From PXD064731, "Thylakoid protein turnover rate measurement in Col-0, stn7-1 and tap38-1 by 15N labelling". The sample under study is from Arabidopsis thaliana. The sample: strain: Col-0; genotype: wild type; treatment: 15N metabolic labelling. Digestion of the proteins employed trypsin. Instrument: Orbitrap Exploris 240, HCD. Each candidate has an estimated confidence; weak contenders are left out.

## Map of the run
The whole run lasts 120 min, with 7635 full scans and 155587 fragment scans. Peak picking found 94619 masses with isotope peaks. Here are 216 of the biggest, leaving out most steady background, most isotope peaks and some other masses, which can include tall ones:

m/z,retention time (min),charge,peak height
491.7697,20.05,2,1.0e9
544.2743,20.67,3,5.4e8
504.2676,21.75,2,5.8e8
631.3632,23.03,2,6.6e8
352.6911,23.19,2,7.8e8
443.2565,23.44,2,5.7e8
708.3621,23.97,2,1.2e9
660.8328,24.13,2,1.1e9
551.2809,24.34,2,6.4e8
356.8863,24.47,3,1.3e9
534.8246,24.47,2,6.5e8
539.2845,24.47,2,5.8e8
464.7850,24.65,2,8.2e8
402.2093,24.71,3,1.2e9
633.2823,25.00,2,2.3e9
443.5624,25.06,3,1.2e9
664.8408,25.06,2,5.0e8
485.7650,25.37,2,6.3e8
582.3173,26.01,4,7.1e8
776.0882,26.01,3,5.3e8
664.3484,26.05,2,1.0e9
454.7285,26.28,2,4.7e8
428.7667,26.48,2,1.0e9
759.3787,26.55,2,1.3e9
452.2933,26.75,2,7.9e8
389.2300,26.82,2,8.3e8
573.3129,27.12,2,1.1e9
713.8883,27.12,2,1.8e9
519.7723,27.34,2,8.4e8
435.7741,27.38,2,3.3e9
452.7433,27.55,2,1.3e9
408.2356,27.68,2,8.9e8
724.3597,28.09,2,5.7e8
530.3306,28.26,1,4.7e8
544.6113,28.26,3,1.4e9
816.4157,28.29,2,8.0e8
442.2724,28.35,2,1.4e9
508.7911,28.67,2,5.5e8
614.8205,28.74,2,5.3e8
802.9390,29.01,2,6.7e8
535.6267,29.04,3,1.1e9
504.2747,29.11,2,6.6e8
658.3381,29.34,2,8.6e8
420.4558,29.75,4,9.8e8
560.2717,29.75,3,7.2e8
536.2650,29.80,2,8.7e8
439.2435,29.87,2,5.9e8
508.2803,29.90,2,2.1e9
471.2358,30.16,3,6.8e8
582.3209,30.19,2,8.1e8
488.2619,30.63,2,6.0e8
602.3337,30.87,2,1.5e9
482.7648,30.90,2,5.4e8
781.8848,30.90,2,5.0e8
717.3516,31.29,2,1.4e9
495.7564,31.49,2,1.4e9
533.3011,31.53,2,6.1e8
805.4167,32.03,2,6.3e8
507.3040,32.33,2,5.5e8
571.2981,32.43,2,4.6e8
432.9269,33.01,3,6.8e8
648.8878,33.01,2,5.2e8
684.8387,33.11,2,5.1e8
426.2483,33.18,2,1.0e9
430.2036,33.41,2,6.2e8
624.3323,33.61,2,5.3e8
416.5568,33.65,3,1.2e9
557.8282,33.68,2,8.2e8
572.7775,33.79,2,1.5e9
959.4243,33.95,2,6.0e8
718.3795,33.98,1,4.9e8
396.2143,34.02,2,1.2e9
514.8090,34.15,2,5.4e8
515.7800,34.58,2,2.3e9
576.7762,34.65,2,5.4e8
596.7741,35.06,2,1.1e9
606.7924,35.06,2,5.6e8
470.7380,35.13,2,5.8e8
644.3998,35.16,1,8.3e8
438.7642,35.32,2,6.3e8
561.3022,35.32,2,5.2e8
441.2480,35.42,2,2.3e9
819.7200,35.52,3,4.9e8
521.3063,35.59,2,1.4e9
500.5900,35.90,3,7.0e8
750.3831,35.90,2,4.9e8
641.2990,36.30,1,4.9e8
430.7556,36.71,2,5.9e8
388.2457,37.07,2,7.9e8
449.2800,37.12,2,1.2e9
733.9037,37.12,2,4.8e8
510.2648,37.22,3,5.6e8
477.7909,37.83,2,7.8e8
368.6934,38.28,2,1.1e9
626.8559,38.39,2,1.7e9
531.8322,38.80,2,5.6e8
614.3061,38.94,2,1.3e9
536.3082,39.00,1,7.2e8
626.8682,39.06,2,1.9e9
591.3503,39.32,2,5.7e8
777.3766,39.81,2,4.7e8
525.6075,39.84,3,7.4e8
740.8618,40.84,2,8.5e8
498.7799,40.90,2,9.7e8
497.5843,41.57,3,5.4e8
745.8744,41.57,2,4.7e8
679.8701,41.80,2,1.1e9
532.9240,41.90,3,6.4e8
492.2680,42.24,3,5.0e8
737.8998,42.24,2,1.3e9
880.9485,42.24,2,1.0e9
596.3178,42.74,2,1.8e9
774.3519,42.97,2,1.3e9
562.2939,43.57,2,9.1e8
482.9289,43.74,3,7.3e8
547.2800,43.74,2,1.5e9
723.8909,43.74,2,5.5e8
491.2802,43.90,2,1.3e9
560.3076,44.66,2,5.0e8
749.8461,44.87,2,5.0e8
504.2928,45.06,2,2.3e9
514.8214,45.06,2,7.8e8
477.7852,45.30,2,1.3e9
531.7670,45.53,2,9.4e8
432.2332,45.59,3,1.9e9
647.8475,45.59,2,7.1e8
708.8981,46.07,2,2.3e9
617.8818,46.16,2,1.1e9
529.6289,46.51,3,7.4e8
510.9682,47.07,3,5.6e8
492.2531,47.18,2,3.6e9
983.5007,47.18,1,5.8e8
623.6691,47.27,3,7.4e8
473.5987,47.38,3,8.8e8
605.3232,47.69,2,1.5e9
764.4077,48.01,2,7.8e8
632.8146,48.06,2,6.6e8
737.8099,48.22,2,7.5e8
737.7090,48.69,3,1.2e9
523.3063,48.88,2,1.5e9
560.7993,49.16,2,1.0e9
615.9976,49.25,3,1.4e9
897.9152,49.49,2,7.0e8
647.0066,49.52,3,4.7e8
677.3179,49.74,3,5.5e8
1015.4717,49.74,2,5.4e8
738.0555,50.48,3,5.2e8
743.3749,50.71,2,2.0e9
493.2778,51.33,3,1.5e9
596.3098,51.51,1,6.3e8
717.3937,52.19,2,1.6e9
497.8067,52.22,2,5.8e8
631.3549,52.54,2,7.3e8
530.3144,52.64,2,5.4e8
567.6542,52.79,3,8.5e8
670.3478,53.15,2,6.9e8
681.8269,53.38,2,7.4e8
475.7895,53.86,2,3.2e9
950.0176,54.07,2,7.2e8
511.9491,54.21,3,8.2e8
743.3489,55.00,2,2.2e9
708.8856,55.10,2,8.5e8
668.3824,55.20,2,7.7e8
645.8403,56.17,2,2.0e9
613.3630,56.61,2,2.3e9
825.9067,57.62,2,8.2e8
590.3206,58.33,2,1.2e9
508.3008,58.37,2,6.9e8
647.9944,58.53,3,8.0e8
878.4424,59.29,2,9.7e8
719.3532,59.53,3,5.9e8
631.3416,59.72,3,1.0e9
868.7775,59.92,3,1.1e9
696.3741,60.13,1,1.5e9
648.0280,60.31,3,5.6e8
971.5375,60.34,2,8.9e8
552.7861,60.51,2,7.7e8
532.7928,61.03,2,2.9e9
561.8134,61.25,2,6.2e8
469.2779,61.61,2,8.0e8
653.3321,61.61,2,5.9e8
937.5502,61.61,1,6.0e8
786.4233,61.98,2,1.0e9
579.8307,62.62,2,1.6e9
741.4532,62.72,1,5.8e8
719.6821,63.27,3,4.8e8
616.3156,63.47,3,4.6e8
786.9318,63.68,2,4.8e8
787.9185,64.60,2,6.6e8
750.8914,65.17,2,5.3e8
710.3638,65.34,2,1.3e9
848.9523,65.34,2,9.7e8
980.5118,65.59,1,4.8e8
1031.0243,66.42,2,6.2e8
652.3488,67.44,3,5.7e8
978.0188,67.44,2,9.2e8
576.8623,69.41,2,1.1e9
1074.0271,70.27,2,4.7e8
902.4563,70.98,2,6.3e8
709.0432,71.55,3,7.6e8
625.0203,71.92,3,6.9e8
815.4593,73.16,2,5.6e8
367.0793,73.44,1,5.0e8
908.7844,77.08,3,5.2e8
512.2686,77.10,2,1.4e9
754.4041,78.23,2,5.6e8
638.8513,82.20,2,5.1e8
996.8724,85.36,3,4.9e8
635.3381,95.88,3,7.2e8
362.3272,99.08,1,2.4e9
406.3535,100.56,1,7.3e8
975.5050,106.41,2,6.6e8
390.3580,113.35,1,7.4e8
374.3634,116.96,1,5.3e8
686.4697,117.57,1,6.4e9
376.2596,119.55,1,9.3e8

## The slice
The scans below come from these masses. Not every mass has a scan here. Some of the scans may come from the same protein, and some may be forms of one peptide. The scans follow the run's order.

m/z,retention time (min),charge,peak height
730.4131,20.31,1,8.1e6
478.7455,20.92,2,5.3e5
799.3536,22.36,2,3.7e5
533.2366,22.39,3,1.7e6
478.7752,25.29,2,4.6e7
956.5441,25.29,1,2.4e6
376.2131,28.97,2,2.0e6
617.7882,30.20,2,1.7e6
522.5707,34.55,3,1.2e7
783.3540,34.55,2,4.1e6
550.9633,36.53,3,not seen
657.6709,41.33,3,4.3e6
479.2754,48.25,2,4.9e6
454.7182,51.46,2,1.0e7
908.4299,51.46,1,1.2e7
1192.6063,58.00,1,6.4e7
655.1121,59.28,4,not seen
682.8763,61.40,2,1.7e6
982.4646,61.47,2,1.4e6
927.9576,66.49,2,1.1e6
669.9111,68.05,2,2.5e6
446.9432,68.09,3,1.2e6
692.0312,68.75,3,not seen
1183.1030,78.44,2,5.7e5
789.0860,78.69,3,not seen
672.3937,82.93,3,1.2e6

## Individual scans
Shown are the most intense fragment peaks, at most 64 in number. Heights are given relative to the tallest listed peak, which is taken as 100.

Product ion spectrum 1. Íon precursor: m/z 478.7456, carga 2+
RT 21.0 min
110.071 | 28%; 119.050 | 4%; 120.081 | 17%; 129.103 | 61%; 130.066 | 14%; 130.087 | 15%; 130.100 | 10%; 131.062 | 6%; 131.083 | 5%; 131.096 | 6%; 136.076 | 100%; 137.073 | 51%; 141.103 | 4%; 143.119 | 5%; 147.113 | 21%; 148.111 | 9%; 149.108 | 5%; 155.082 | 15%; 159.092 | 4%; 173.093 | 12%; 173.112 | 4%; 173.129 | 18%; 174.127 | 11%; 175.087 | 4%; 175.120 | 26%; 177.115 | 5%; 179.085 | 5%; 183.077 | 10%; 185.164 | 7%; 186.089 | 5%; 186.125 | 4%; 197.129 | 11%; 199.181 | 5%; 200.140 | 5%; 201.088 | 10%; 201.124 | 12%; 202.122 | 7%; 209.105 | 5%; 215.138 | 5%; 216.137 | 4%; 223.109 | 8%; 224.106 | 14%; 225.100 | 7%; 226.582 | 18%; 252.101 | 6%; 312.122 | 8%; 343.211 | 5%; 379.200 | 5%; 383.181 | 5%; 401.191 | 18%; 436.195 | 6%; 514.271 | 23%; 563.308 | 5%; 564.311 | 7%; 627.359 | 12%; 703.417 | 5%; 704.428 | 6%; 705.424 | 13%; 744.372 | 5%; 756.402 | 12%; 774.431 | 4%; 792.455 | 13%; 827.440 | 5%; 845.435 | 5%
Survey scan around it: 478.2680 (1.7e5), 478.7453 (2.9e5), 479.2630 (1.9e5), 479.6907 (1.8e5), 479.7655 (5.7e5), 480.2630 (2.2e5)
Best hit: EAELQGGPR
Probability correct: 0.99
From: 1-phosphatidylinositol-3-phosphate 5-kinase FAB1B (FAB1B, Q9LUM0)
Annotation: 173.093 is a2, 175.120 is y1, 183.077 is b2-H2O, 201.088 is b2, 312.122 is b3-H2O, 514.271 is y5, 627.359 is y6, 756.402 is y7, 827.440 is y8

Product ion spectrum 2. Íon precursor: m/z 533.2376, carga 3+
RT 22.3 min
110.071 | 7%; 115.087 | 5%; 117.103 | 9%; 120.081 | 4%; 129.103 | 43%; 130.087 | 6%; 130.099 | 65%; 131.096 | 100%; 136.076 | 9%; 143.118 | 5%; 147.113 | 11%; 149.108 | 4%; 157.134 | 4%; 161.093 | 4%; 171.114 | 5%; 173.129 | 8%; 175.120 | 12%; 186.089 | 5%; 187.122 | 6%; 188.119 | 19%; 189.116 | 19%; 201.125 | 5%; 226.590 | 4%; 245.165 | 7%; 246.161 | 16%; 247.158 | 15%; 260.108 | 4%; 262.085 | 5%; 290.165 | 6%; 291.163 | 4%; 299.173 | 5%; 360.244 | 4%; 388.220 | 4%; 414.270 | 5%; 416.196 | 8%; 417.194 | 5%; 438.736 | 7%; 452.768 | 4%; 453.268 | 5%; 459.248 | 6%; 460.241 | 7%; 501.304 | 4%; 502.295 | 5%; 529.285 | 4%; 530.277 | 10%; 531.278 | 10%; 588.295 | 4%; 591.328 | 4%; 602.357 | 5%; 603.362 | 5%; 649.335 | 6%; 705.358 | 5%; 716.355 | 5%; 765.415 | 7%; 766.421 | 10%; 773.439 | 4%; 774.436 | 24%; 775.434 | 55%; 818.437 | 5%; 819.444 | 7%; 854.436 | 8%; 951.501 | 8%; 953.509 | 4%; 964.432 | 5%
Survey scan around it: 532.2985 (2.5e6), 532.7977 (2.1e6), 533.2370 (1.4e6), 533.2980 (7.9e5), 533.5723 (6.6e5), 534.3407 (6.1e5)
Best hit: VC(+57.02)NM(+15.99)LTM(+15.99)QEFHR
Probability correct: 0.90
From: Protochlorophyllide reductase B, chloroplastic (PORB, P21218) (or a close relative)
Annotation: 110.071 is H immonium, 120.081 is F immonium, 175.120 is y1, 260.108 is b2, 459.248 is y3, 588.295 is y4, 716.355 is y5, 964.432 is y7

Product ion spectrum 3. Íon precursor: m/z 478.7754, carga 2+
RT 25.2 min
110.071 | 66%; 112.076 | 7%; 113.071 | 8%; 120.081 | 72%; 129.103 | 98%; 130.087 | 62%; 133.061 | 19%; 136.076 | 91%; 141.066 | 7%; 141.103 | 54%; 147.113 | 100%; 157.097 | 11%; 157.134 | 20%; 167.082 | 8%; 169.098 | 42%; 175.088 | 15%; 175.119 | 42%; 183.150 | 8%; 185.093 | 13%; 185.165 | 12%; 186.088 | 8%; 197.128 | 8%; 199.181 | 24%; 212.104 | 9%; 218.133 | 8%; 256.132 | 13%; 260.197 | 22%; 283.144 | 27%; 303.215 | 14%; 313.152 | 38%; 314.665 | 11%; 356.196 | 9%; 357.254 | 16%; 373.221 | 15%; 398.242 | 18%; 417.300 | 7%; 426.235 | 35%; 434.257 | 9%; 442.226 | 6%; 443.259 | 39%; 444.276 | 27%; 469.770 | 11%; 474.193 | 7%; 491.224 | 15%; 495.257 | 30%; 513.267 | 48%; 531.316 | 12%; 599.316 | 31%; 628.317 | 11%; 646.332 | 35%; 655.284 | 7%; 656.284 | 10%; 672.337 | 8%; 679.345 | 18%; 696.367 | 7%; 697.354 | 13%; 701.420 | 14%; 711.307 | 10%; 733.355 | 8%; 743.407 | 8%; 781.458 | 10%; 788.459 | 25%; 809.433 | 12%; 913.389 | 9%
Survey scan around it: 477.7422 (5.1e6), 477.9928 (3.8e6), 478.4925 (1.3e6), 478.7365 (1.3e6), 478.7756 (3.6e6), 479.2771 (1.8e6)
Best hit: SPQIPSSIK
Probability correct: 0.98
From: ADP-ribosyl cyclase/cyclic ADP-ribose hydrolase (AN1_LOCUS18396, A0A654FQ81)
Annotation: 129.103 is y1-H2O, 130.087 is y1-NH3, 147.113 is y1, 157.097 is a2, 167.082 is b2-H2O, 185.093 is b2, 260.197 is y2, 313.152 is b3, 398.242 is a4, 426.235 is b4, 469.770 is precursor-H2O++, 531.316 is y5, 679.345 is b7-H2O, 697.354 is b7

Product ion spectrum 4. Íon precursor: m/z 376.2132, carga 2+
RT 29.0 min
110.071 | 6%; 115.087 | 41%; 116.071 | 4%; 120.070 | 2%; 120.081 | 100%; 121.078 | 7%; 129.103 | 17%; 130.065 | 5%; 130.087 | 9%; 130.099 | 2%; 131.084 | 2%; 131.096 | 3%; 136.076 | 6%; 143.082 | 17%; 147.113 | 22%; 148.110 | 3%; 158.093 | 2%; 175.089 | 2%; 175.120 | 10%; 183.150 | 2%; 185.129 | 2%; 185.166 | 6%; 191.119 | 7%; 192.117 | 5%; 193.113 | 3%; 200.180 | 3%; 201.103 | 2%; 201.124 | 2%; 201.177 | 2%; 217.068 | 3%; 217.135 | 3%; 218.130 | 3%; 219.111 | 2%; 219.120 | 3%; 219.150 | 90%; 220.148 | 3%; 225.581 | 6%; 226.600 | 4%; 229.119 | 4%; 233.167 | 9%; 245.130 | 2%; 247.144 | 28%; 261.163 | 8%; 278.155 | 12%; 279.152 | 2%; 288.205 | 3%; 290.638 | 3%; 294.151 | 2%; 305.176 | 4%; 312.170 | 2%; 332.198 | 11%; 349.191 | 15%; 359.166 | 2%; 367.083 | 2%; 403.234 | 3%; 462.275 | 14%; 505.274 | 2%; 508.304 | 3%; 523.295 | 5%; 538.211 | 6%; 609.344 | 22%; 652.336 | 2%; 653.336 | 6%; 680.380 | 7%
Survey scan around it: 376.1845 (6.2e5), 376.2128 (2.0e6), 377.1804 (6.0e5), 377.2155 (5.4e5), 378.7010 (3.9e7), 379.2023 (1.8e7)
Best hit: AAFLAMK
Probability correct: 0.99
From: Protein transport protein SEC24 B (SEC24B, Q9M291) (or a close relative)
Annotation: 115.087 is a2, 120.081 is F immonium, 129.103 is y1-H2O, 130.087 is y1-NH3, 143.082 is b2, 147.113 is y1, 185.129 is int. LA, 191.119 is int. AF-CO, 219.111 is int. AF, 233.167 is int. FL-CO, 261.163 is int. FL, 278.155 is y2, 305.176 is y5++, 332.198 is int. AFL, 349.191 is y3, 403.234 is b4, 462.275 is y4, 609.344 is y5, 680.380 is y6

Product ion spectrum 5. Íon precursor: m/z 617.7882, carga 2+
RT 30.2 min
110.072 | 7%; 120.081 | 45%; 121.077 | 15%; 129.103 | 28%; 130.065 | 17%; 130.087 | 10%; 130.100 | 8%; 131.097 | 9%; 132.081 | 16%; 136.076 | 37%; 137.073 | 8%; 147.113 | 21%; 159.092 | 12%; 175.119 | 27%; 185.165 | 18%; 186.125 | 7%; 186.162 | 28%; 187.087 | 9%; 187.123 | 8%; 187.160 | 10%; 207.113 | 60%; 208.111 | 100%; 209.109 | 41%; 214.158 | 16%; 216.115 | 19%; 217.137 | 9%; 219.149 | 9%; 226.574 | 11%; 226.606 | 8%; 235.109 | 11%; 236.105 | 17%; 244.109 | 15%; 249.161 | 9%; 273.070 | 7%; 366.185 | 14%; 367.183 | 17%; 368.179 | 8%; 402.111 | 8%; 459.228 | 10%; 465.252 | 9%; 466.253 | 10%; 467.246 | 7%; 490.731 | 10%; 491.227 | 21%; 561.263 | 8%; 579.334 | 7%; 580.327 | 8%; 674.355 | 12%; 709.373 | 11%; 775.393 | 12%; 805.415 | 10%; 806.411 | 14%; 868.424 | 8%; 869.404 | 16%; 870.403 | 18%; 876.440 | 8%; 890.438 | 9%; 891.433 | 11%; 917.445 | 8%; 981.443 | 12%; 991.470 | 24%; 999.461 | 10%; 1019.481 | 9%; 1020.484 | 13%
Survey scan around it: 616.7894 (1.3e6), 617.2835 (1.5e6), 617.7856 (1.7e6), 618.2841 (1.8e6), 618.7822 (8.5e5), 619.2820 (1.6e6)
Best hit: GWDTTIEEQR
Probability correct: 0.90
From: Probable methyltransferase PMT21 (ERD3, Q94II3)
Annotation: 159.092 is W immonium, 175.119 is y1, 216.115 is a2, 244.109 is b2, 561.263 is y4, 674.355 is y5, 775.393 is y6, 876.440 is y7, 991.470 is y8

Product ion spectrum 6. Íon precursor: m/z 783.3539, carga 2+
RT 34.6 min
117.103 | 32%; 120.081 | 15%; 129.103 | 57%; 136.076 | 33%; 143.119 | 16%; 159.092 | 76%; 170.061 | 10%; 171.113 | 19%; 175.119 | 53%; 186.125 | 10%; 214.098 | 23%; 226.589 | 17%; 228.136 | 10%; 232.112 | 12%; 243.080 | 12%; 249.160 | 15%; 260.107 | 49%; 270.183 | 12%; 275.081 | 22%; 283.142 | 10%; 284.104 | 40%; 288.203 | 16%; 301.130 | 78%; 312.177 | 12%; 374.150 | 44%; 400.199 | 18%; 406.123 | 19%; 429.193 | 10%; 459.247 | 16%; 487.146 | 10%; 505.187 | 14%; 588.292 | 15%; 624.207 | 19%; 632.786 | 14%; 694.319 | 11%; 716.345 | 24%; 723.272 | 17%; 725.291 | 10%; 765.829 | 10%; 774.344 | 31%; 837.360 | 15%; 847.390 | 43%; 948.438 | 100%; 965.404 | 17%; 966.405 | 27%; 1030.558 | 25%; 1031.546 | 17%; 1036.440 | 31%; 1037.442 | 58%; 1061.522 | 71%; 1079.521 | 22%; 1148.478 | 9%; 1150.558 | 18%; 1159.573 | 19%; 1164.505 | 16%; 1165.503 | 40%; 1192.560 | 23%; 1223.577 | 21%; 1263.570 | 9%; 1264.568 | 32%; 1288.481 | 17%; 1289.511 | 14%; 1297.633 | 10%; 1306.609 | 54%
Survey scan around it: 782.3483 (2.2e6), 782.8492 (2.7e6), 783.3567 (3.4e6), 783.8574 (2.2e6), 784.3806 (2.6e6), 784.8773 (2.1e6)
Relative to scan 2, this peptide measures about 32.00 Da lighter. Shared peaks include that scan's b2, y1, y3, y4 and y5.
Best hit: VC(+57.02)NMLTMQEFHR
Probability correct: 0.99
From: Protochlorophyllide reductase B, chloroplastic (PORB, P21218) (or a close relative)
Annotation: 120.081 is F immonium, 175.119 is y1, 232.112 is a2, 260.107 is b2, 312.177 is y2, 374.150 is b3, 406.123 is int. C(+57.02)NM, 459.247 is y3, 505.187 is b4, 588.292 is y4, 716.345 is y5, 774.344 is precursor-H2O++, 847.390 is y6, 948.438 is y7, 1061.522 is y8, 1192.560 is y9, 1306.609 is y10

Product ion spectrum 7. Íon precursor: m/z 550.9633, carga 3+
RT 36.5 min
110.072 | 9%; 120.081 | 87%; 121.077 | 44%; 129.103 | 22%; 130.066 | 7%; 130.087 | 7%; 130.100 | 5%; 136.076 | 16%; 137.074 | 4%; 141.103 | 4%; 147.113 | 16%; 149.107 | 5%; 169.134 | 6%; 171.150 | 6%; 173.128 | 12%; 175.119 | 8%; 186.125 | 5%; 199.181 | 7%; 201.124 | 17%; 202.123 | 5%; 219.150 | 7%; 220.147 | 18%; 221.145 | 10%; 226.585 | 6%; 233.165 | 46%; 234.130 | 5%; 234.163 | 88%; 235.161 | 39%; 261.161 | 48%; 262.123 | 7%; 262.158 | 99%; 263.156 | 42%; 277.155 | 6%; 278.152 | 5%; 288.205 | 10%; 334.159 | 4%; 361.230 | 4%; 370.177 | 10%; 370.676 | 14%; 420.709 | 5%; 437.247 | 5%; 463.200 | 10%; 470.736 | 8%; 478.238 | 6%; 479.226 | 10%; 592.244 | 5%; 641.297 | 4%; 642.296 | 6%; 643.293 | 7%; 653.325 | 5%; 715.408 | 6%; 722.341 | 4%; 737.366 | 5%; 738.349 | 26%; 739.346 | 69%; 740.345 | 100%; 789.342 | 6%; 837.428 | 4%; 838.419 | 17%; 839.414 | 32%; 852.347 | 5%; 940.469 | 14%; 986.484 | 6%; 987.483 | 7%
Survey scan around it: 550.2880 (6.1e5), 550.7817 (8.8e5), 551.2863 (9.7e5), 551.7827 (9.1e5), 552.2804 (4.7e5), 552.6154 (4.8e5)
Best hit: KGEILSSPVSDSLYR
Probability correct: 0.90
From: Protein misato homolog 1 (At4g37190, A0A654FWA6)
Annotation: 136.076 is Y immonium, 175.119 is y1, 186.125 is b2, 370.676 is y6++, 653.325 is y5, 715.408 is b7, 722.341 is y6-H2O, 740.345 is y6, 839.414 is y7

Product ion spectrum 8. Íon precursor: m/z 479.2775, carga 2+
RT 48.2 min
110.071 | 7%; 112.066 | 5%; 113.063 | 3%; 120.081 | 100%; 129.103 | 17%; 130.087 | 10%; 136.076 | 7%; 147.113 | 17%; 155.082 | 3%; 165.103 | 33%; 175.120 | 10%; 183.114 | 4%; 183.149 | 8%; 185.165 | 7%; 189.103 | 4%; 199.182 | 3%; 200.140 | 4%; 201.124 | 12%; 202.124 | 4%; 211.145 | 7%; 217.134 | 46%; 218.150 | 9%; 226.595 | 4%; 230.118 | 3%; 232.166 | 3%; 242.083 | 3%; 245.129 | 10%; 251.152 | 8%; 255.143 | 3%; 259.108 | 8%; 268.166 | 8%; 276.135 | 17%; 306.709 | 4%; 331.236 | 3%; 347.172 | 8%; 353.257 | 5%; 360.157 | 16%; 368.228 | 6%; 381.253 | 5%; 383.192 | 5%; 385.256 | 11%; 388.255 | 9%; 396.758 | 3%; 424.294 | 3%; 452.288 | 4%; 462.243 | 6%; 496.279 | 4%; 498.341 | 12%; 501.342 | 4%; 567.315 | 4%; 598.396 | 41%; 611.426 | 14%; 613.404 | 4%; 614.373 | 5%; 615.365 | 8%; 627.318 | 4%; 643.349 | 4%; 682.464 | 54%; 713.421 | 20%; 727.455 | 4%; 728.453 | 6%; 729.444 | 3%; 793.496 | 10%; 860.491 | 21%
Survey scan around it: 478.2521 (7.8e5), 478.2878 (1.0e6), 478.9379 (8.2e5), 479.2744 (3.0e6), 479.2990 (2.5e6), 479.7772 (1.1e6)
Best hit: IPGIDMALK
Probability correct: 0.70
Other contenders: PIGIDMALK (prob. 0.15); IPGIDMLAK (prob. 0.05)
From: Hydroxyacylglutathione hydrolase 2, mitochondrial (At2g31350, Q9SID3), if the peptide is right
Annotation for the first candidate: 129.103 is y1-H2O, 130.087 is y1-NH3, 147.113 is y1, 183.149 is a2, 211.145 is b2, 268.166 is b3, 331.236 is y3, 353.257 is a4, 381.253 is b4, 496.279 is b5, 627.318 is b6
Probably mixed in: FQAILPLR, charge 2, m/z 479.30; its peaks: 175.120 is y1, 276.135 is b2, 347.172 is b3, 385.256 is y3, 498.341 is y4, 611.426 is y5, 682.464 is y6

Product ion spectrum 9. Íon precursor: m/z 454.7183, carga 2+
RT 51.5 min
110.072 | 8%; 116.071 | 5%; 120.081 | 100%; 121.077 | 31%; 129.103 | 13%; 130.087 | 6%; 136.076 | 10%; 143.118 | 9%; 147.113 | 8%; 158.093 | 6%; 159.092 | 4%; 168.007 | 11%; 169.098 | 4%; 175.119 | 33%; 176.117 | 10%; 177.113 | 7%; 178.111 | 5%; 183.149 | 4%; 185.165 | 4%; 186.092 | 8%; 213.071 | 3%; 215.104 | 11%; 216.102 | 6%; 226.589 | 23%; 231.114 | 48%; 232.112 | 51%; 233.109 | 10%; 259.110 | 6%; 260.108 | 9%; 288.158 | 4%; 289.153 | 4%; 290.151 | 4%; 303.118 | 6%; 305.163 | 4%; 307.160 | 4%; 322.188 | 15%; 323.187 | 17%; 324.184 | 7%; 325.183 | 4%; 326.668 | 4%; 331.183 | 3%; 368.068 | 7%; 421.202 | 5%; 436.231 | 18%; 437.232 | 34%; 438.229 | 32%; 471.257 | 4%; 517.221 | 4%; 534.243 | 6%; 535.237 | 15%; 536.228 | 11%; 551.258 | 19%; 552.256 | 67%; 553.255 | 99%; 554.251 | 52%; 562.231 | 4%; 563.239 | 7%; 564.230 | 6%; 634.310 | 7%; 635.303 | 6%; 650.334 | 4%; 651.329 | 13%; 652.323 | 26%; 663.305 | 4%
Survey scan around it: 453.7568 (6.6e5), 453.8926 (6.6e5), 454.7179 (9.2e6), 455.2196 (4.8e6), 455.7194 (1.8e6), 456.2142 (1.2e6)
Best hit: (-17.03)-QFVDNFR
Probability correct: 0.98
From: Protochlorophyllide reductase B, chloroplastic (PORB, P21218) (or a close relative)
Annotation: 120.081 is F immonium, 158.093 is y1-NH3, 175.119 is y1, 231.114 is a2, 259.110 is b2, 305.163 is y2-NH3, 322.188 is y2, 436.231 is y3, 551.258 is y4

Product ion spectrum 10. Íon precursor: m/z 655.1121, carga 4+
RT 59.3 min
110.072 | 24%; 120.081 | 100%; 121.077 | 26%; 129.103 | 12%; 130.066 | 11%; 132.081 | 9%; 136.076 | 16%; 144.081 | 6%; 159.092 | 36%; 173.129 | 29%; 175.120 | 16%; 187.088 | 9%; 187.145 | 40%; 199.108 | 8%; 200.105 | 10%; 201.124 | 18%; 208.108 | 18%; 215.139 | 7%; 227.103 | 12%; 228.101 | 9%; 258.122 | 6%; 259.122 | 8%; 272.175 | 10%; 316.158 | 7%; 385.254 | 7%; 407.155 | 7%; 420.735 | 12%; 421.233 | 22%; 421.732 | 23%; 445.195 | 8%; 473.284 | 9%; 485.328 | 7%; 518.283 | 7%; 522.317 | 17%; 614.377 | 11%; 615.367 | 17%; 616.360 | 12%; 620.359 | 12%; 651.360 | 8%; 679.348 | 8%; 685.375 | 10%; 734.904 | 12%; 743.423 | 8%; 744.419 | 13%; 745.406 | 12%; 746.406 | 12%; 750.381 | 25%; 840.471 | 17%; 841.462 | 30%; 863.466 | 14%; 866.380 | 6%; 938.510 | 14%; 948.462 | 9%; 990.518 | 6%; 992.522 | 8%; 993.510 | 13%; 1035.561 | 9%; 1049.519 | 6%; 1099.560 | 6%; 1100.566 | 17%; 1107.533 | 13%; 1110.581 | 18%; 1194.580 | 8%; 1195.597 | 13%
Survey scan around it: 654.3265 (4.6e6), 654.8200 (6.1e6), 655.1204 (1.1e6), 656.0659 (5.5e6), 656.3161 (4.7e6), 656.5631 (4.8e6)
Best hit: KLVC(+57.02)AAFVHLTEVLPSSIEPHLR with an M+1 precursor
Probability correct: 0.90
From: Transportin-1 (TRN1, Q8H0U4)
Annotation: 110.072 is H immonium, 120.081 is F immonium, 175.120 is y1, 518.283 is y9++, 522.317 is y4, 651.360 is y5, 685.375 is b12++, 734.904 is b13++, 938.510 is y8, 1035.561 is y9

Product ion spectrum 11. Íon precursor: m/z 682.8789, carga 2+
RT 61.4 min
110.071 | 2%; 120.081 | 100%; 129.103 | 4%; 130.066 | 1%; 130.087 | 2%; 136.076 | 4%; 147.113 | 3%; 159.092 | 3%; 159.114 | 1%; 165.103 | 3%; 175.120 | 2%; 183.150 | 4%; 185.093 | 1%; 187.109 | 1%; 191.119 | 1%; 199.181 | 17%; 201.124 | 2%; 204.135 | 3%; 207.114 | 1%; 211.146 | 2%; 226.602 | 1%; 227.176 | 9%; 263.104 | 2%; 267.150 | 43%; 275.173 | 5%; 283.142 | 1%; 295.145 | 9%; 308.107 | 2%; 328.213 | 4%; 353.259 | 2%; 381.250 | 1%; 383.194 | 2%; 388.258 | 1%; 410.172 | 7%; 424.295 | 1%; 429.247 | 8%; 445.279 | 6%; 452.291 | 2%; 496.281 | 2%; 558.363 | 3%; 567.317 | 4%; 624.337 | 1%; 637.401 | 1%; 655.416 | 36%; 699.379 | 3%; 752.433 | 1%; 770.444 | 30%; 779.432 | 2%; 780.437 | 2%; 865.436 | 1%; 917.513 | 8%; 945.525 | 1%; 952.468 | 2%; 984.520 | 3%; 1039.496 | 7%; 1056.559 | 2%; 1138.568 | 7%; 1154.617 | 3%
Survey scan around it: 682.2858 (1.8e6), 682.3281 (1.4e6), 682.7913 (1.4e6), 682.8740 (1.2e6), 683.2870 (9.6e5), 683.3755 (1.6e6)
Best hit: LIVSSFEDLVDK
Probability correct: 0.90
From: Sister chromatid cohesion protein PDS5 homolog C (PDS5C, Q8GUP3)
Annotation: 120.081 is F immonium, 129.103 is y1-H2O, 130.087 is y1-NH3, 147.113 is y1, 199.181 is a2, 227.176 is b2, 865.436 is y7, 952.468 is y8, 1039.496 is y9, 1138.568 is y10

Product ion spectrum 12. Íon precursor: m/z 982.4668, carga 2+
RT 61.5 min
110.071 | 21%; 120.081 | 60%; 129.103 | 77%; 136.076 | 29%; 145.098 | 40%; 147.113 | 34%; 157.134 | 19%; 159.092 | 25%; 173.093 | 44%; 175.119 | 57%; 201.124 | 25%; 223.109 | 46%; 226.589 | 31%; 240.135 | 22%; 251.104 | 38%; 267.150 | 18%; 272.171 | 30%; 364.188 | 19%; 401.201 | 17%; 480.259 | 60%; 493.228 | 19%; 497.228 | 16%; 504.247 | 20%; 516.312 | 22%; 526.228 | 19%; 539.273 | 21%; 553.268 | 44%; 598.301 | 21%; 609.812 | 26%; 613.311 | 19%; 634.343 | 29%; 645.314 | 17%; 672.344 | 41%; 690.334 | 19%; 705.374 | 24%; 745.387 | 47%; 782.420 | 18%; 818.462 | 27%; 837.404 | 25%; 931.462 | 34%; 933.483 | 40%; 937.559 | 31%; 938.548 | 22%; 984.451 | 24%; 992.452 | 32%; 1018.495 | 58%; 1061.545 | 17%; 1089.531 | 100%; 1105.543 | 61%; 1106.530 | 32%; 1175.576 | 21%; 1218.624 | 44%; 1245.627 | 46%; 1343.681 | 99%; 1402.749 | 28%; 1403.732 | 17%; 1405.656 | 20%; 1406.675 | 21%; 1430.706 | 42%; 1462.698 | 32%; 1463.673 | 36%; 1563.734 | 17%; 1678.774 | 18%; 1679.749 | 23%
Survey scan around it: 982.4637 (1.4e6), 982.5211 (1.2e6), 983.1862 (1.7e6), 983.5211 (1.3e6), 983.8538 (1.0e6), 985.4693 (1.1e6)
Best hit: TAIDTGC(+57.02)GVASWGGDLLDR
Probability correct: 0.99
From: Probable methyltransferase PMT21 (ERD3, Q94II3) (or a close relative)
Annotation: 145.098 is a2, 159.092 is W immonium, 173.093 is b2, 175.119 is y1, 401.201 is b4, 516.312 is y4, 745.387 is y7, 931.462 is y8, 1018.495 is y9, 1089.531 is y10, 1245.627 is y12, 1405.656 is y13, 1462.698 is y14, 1563.734 is y15, 1678.774 is y16
Probably mixed in: SYIEKPNC(+57.02)IILAISPANQDLATSDAIK, charge 3, m/z 982.52; its peaks: 147.113 is y1, 251.104 is b2, 364.188 is b3, 493.228 is b4, 634.343 is y6, 818.462 is y8, 992.452 is b8, 1061.545 is y10, 1105.543 is b9, 1218.624 is b10, 1343.681 is y13, 1402.749 is b12, 1430.706 is y14

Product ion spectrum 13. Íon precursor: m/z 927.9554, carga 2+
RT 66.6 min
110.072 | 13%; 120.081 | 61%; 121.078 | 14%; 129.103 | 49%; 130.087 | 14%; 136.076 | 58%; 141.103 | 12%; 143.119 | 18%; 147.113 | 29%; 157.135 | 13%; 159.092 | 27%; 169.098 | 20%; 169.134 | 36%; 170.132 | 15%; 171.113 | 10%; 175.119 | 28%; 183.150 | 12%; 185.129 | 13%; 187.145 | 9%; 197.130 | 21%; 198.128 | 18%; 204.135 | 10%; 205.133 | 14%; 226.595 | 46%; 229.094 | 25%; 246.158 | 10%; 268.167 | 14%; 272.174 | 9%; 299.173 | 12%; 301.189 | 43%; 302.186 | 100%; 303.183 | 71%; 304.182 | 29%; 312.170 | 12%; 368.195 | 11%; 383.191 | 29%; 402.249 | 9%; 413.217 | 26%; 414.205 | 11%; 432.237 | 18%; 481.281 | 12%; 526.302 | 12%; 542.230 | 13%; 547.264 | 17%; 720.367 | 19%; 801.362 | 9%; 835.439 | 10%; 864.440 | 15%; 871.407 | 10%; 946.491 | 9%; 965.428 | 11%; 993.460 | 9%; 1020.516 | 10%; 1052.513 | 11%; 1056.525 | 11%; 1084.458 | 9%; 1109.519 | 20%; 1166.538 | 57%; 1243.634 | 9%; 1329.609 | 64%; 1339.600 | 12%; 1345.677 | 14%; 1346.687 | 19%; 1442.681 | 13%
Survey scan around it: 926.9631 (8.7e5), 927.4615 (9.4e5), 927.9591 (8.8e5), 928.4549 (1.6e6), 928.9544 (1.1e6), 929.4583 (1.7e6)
Best hit: LANNIYGGMQFVDWAR
Probability correct: 0.99
From: Protein RETICULATA, chloroplastic (RE, B9DFK5)
Annotation: 120.081 is F immonium, 136.076 is Y immonium, 157.135 is a2, 159.092 is W immonium, 175.119 is y1, 185.129 is b2, 246.158 is y2, 299.173 is b3, 413.217 is b4, 432.237 is y3, 526.302 is b5, 547.264 is y4, 871.407 is y15++, 1052.513 is y8, 1109.519 is y9, 1166.538 is y10, 1329.609 is y11, 1442.681 is y12

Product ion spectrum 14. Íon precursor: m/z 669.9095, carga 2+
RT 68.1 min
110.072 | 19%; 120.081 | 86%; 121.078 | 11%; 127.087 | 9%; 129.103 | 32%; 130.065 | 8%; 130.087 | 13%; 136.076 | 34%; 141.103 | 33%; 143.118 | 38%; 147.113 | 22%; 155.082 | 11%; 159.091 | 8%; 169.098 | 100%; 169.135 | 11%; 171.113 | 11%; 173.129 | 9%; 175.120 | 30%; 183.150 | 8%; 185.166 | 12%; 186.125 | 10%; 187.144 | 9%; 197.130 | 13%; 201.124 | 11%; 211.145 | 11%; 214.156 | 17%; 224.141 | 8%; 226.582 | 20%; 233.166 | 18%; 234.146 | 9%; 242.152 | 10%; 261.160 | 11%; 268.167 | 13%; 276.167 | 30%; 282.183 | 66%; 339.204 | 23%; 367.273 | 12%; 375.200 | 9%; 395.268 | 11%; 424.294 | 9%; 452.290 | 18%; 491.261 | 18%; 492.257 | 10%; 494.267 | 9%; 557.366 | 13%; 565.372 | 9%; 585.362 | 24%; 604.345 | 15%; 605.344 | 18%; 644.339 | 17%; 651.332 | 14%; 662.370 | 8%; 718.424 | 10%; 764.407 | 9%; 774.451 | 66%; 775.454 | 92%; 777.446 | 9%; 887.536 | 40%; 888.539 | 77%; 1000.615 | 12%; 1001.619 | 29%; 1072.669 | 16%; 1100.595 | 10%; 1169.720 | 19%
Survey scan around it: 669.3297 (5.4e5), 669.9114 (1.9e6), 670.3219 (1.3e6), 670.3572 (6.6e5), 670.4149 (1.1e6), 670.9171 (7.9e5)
Best hit: GIPAILGIISTQR
Probability correct: 0.99
From: Probable methyltransferase PMT21 (ERD3, Q94II3) (or a close relative)
Annotation: 143.118 is a2, 171.113 is b2, 175.120 is y1, 268.167 is b3, 282.183 is int. IPA, 339.204 is b4, 395.268 is int. IPAI, 424.294 is a5, 452.290 is b5, 491.261 is y4, 565.372 is b6, 604.345 is y5, 774.451 is y7, 887.536 is y8, 1000.615 is y9

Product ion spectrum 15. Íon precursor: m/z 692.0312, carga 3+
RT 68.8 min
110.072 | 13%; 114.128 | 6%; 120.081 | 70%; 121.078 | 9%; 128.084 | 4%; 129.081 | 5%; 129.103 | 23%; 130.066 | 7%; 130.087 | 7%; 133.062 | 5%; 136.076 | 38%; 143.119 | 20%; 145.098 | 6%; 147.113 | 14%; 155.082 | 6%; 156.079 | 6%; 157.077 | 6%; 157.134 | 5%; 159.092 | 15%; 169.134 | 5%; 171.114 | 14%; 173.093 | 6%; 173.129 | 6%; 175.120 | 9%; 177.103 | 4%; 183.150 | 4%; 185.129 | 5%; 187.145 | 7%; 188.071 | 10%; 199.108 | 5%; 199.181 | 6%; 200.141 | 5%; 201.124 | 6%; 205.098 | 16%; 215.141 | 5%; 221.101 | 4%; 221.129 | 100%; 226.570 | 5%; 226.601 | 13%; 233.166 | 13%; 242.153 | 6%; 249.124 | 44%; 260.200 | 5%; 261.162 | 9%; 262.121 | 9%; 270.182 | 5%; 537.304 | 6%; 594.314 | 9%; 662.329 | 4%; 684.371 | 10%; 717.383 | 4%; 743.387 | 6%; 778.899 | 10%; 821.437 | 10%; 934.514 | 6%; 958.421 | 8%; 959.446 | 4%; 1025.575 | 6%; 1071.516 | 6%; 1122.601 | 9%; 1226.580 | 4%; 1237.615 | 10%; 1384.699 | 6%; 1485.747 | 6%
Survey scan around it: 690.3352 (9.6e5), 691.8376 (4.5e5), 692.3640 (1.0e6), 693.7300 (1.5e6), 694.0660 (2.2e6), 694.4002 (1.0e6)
Best hit: TFVGIATFDSTIHFYNLK
Probability correct: 0.99
From: Protein transport protein SEC24 B (SEC24B, Q9M291) (or a close relative)
Annotation: 110.072 is H immonium, 120.081 is F immonium, 129.103 is y1-H2O, 130.087 is y1-NH3, 136.076 is Y immonium, 143.119 is int. GI-CO, 145.098 is int. AT-CO, 147.113 is y1, 155.082 is int. AT-H2O, 157.134 is int. IA-CO, 171.114 is int. GI, 173.093 is int. AT, 185.129 is int. IA, 187.145 is int. TI-CO, 215.141 is int. TI, 221.129 is a2, 242.153 is int. GIA, 249.124 is b2, 260.200 is y2, 270.182 is int. VGI, 537.304 is y4, 684.371 is y5, 743.387 is y12++, 778.899 is y13++, 821.437 is y6, 934.514 is y7, 1122.601 is y9, 1237.615 is y10, 1384.699 is y11, 1485.747 is y12

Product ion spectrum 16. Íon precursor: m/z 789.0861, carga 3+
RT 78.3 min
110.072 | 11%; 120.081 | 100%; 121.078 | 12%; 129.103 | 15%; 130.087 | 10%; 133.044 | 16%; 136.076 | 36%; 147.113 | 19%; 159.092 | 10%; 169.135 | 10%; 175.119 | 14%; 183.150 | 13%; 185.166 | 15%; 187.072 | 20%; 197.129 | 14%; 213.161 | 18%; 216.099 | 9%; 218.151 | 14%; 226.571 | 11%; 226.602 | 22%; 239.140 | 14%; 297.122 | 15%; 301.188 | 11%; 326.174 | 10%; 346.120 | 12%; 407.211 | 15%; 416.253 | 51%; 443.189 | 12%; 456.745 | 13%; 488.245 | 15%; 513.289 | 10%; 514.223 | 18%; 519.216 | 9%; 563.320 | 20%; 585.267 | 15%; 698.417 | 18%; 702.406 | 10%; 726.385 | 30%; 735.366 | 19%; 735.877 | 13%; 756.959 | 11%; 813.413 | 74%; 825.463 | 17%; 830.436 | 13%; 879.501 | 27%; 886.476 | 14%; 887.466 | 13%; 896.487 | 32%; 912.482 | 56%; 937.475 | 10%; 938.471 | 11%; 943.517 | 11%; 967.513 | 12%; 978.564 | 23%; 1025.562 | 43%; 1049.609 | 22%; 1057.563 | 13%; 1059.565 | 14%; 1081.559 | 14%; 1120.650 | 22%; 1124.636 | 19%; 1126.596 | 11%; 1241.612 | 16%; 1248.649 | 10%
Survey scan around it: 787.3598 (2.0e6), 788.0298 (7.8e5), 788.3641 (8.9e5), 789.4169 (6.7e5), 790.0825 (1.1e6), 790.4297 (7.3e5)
Best hit: RTETPLDVLVC(+57.02)NAAVYFPTAK
Probability correct: 0.99
From: Protochlorophyllide reductase B, chloroplastic (PORB, P21218)
Annotation: 120.081 is F immonium, 129.103 is y1-H2O, 130.087 is y1-NH3, 133.044 is C(cam) immonium, 136.076 is Y immonium, 147.113 is y1, 185.166 is int. VL-CO, 213.161 is int. VL, 218.151 is y2, 301.188 is y3-H2O, 326.174 is int. PLD, 346.120 is int. C(+57.02)NA, 407.211 is b7++, 416.253 is y4, 456.745 is b8++, 488.245 is b4, 513.289 is b9++, 563.320 is y5, 726.385 is y6, 735.366 is b13++, 813.413 is b7, 825.463 is y7, 896.487 is y8, 912.482 is b8, 967.513 is y9, 1025.562 is b9, 1081.559 is y10, 1124.636 is b10, 1241.612 is y11

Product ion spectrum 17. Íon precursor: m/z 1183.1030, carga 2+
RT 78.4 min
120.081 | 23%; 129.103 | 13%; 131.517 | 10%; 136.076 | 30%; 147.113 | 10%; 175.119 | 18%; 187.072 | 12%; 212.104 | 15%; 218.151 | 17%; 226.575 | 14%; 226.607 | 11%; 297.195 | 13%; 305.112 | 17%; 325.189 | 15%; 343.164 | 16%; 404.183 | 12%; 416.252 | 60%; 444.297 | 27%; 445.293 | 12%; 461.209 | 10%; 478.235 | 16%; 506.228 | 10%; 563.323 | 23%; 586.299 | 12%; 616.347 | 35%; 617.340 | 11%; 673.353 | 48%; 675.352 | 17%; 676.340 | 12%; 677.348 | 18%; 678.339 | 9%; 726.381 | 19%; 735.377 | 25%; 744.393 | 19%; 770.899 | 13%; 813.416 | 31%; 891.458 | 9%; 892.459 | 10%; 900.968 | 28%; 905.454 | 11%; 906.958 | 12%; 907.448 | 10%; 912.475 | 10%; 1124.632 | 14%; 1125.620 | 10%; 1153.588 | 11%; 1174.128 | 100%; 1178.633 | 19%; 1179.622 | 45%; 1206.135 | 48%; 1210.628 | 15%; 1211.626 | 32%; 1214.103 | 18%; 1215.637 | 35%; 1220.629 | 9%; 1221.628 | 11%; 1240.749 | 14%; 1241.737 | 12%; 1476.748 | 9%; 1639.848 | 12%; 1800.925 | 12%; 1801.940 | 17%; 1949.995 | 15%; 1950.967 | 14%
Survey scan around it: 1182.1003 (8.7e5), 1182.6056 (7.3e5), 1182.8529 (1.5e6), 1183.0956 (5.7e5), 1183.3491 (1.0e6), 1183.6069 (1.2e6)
Same neutral mass as scan 16, in a different charge state and at about the same time. Recurring here: scan 16's b8, b10, b13++, y1, y2, y4, y5 and y6.
Best hit: RTETPLDVLVC(+57.02)NAAVYFPTAK
Probability correct: 0.90
From: Protochlorophyllide reductase B, chloroplastic (PORB, P21218)
Annotation: 120.081 is F immonium, 129.103 is y1-H2O, 136.076 is Y immonium, 147.113 is y1, 218.151 is y2, 416.252 is y4, 563.323 is y5, 726.381 is y6, 735.377 is b13++, 770.899 is b14++, 813.416 is b7, 912.475 is b8, 1124.632 is b10, 1174.128 is precursor-H2O++, 1639.848 is b15, 1949.995 is b17

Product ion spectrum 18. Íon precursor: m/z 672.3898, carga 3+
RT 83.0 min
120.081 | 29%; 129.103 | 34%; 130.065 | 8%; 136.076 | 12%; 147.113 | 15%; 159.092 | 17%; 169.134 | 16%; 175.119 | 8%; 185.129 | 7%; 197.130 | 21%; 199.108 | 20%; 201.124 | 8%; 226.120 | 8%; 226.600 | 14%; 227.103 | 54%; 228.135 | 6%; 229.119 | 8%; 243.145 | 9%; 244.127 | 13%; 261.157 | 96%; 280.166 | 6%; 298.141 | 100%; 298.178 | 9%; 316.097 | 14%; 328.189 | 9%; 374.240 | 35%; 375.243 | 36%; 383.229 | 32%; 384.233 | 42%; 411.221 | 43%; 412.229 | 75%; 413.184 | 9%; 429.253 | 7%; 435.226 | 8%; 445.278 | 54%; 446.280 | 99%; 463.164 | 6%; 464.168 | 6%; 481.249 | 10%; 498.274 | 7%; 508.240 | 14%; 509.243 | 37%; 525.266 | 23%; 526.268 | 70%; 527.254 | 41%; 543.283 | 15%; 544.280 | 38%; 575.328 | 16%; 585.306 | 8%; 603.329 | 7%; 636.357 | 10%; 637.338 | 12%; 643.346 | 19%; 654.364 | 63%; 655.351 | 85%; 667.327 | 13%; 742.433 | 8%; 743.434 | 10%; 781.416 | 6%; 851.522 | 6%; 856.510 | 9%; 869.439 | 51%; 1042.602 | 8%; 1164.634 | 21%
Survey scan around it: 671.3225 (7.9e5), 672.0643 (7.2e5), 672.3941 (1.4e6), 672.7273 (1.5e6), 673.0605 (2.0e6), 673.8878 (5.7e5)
Best hit: EVVLPSLIPVVPEPELER
Probability correct: 0.90
From: Adenine nucleotide alpha hydrolases-like superfamily protein (RD2, Q94II5)
Annotation: 175.119 is y1, 201.124 is a2, 229.119 is b2, 328.189 is b3, 435.226 is y7++, 643.346 is y5, 851.522 is b8, 869.439 is y7, 1164.634 is y10

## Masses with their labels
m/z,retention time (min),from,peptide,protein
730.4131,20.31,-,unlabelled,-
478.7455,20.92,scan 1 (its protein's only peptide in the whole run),EAELQGGPR,FAB1B (rests on one peptide)
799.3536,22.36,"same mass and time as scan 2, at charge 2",VC(+57.02)NM(+15.99)LTM(+15.99)QEFHR,PORB (or a close relative)
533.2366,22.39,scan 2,VC(+57.02)NM(+15.99)LTM(+15.99)QEFHR,PORB (or a close relative)
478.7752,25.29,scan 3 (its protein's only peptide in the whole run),SPQIPSSIK,ADP-ribosyl cyclase/cyclic ADP-ribose hydrolase (A0A654FQ81) (rests on one peptide)
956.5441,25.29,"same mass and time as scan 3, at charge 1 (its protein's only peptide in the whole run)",SPQIPSSIK,ADP-ribosyl cyclase/cyclic ADP-ribose hydrolase (A0A654FQ81) (rests on one peptide)
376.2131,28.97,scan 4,AAFLAMK,SEC24B (or a close relative)
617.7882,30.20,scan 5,GWDTTIEEQR,ERD3
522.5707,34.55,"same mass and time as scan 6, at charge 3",VC(+57.02)NMLTMQEFHR,PORB (or a close relative)
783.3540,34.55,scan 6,VC(+57.02)NMLTMQEFHR,PORB (or a close relative)
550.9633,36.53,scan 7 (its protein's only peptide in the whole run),KGEILSSPVSDSLYR,Protein misato homolog 1 (A0A654FWA6) (rests on one peptide)
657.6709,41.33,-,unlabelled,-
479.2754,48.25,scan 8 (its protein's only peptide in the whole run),IPGIDMALK (uncertain),"At2g31350, if the peptide is right (rests on one peptide)"
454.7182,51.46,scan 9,(-17.03)-QFVDNFR,PORB (or a close relative)
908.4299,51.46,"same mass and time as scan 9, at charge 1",(-17.03)-QFVDNFR,PORB (or a close relative)
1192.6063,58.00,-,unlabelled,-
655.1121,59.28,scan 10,KLVC(+57.02)AAFVHLTEVLPSSIEPHLR with an M+1 precursor,TRN1
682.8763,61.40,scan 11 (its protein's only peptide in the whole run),LIVSSFEDLVDK,PDS5C (rests on one peptide)
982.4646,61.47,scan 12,TAIDTGC(+57.02)GVASWGGDLLDR,ERD3 (or a close relative)
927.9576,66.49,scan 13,LANNIYGGMQFVDWAR,RE
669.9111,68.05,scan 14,GIPAILGIISTQR,ERD3 (or a close relative)
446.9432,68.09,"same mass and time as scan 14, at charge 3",GIPAILGIISTQR,ERD3 (or a close relative)
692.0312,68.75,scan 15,TFVGIATFDSTIHFYNLK,SEC24B (or a close relative)
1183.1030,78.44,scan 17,RTETPLDVLVC(+57.02)NAAVYFPTAK,PORB
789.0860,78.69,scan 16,RTETPLDVLVC(+57.02)NAAVYFPTAK,PORB
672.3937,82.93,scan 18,EVVLPSLIPVVPEPELER,RD2

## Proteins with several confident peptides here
- Scans 2, 6, 9, 16 and 17: 3 peptides of Protochlorophyllide reductase B, chloroplastic (PORB, P21218). These scans cover residues 155-182 and 281-292 of its 401 residues. 2 of the peptides could also come from a close relative.
- Scans 4 and 15: 2 peptides of Protein transport protein SEC24 B (SEC24B, Q9M291). These scans cover residues 546-563 and 626-632 of its 1096 residues. Each could also come from a close relative.
- Scans 5, 12 and 14: 3 peptides of Probable methyltransferase PMT21 (ERD3, Q94II3). These scans cover residues 195-213, 237-249 and 305-314 of its 600 residues. 2 of the peptides could also come from a close relative.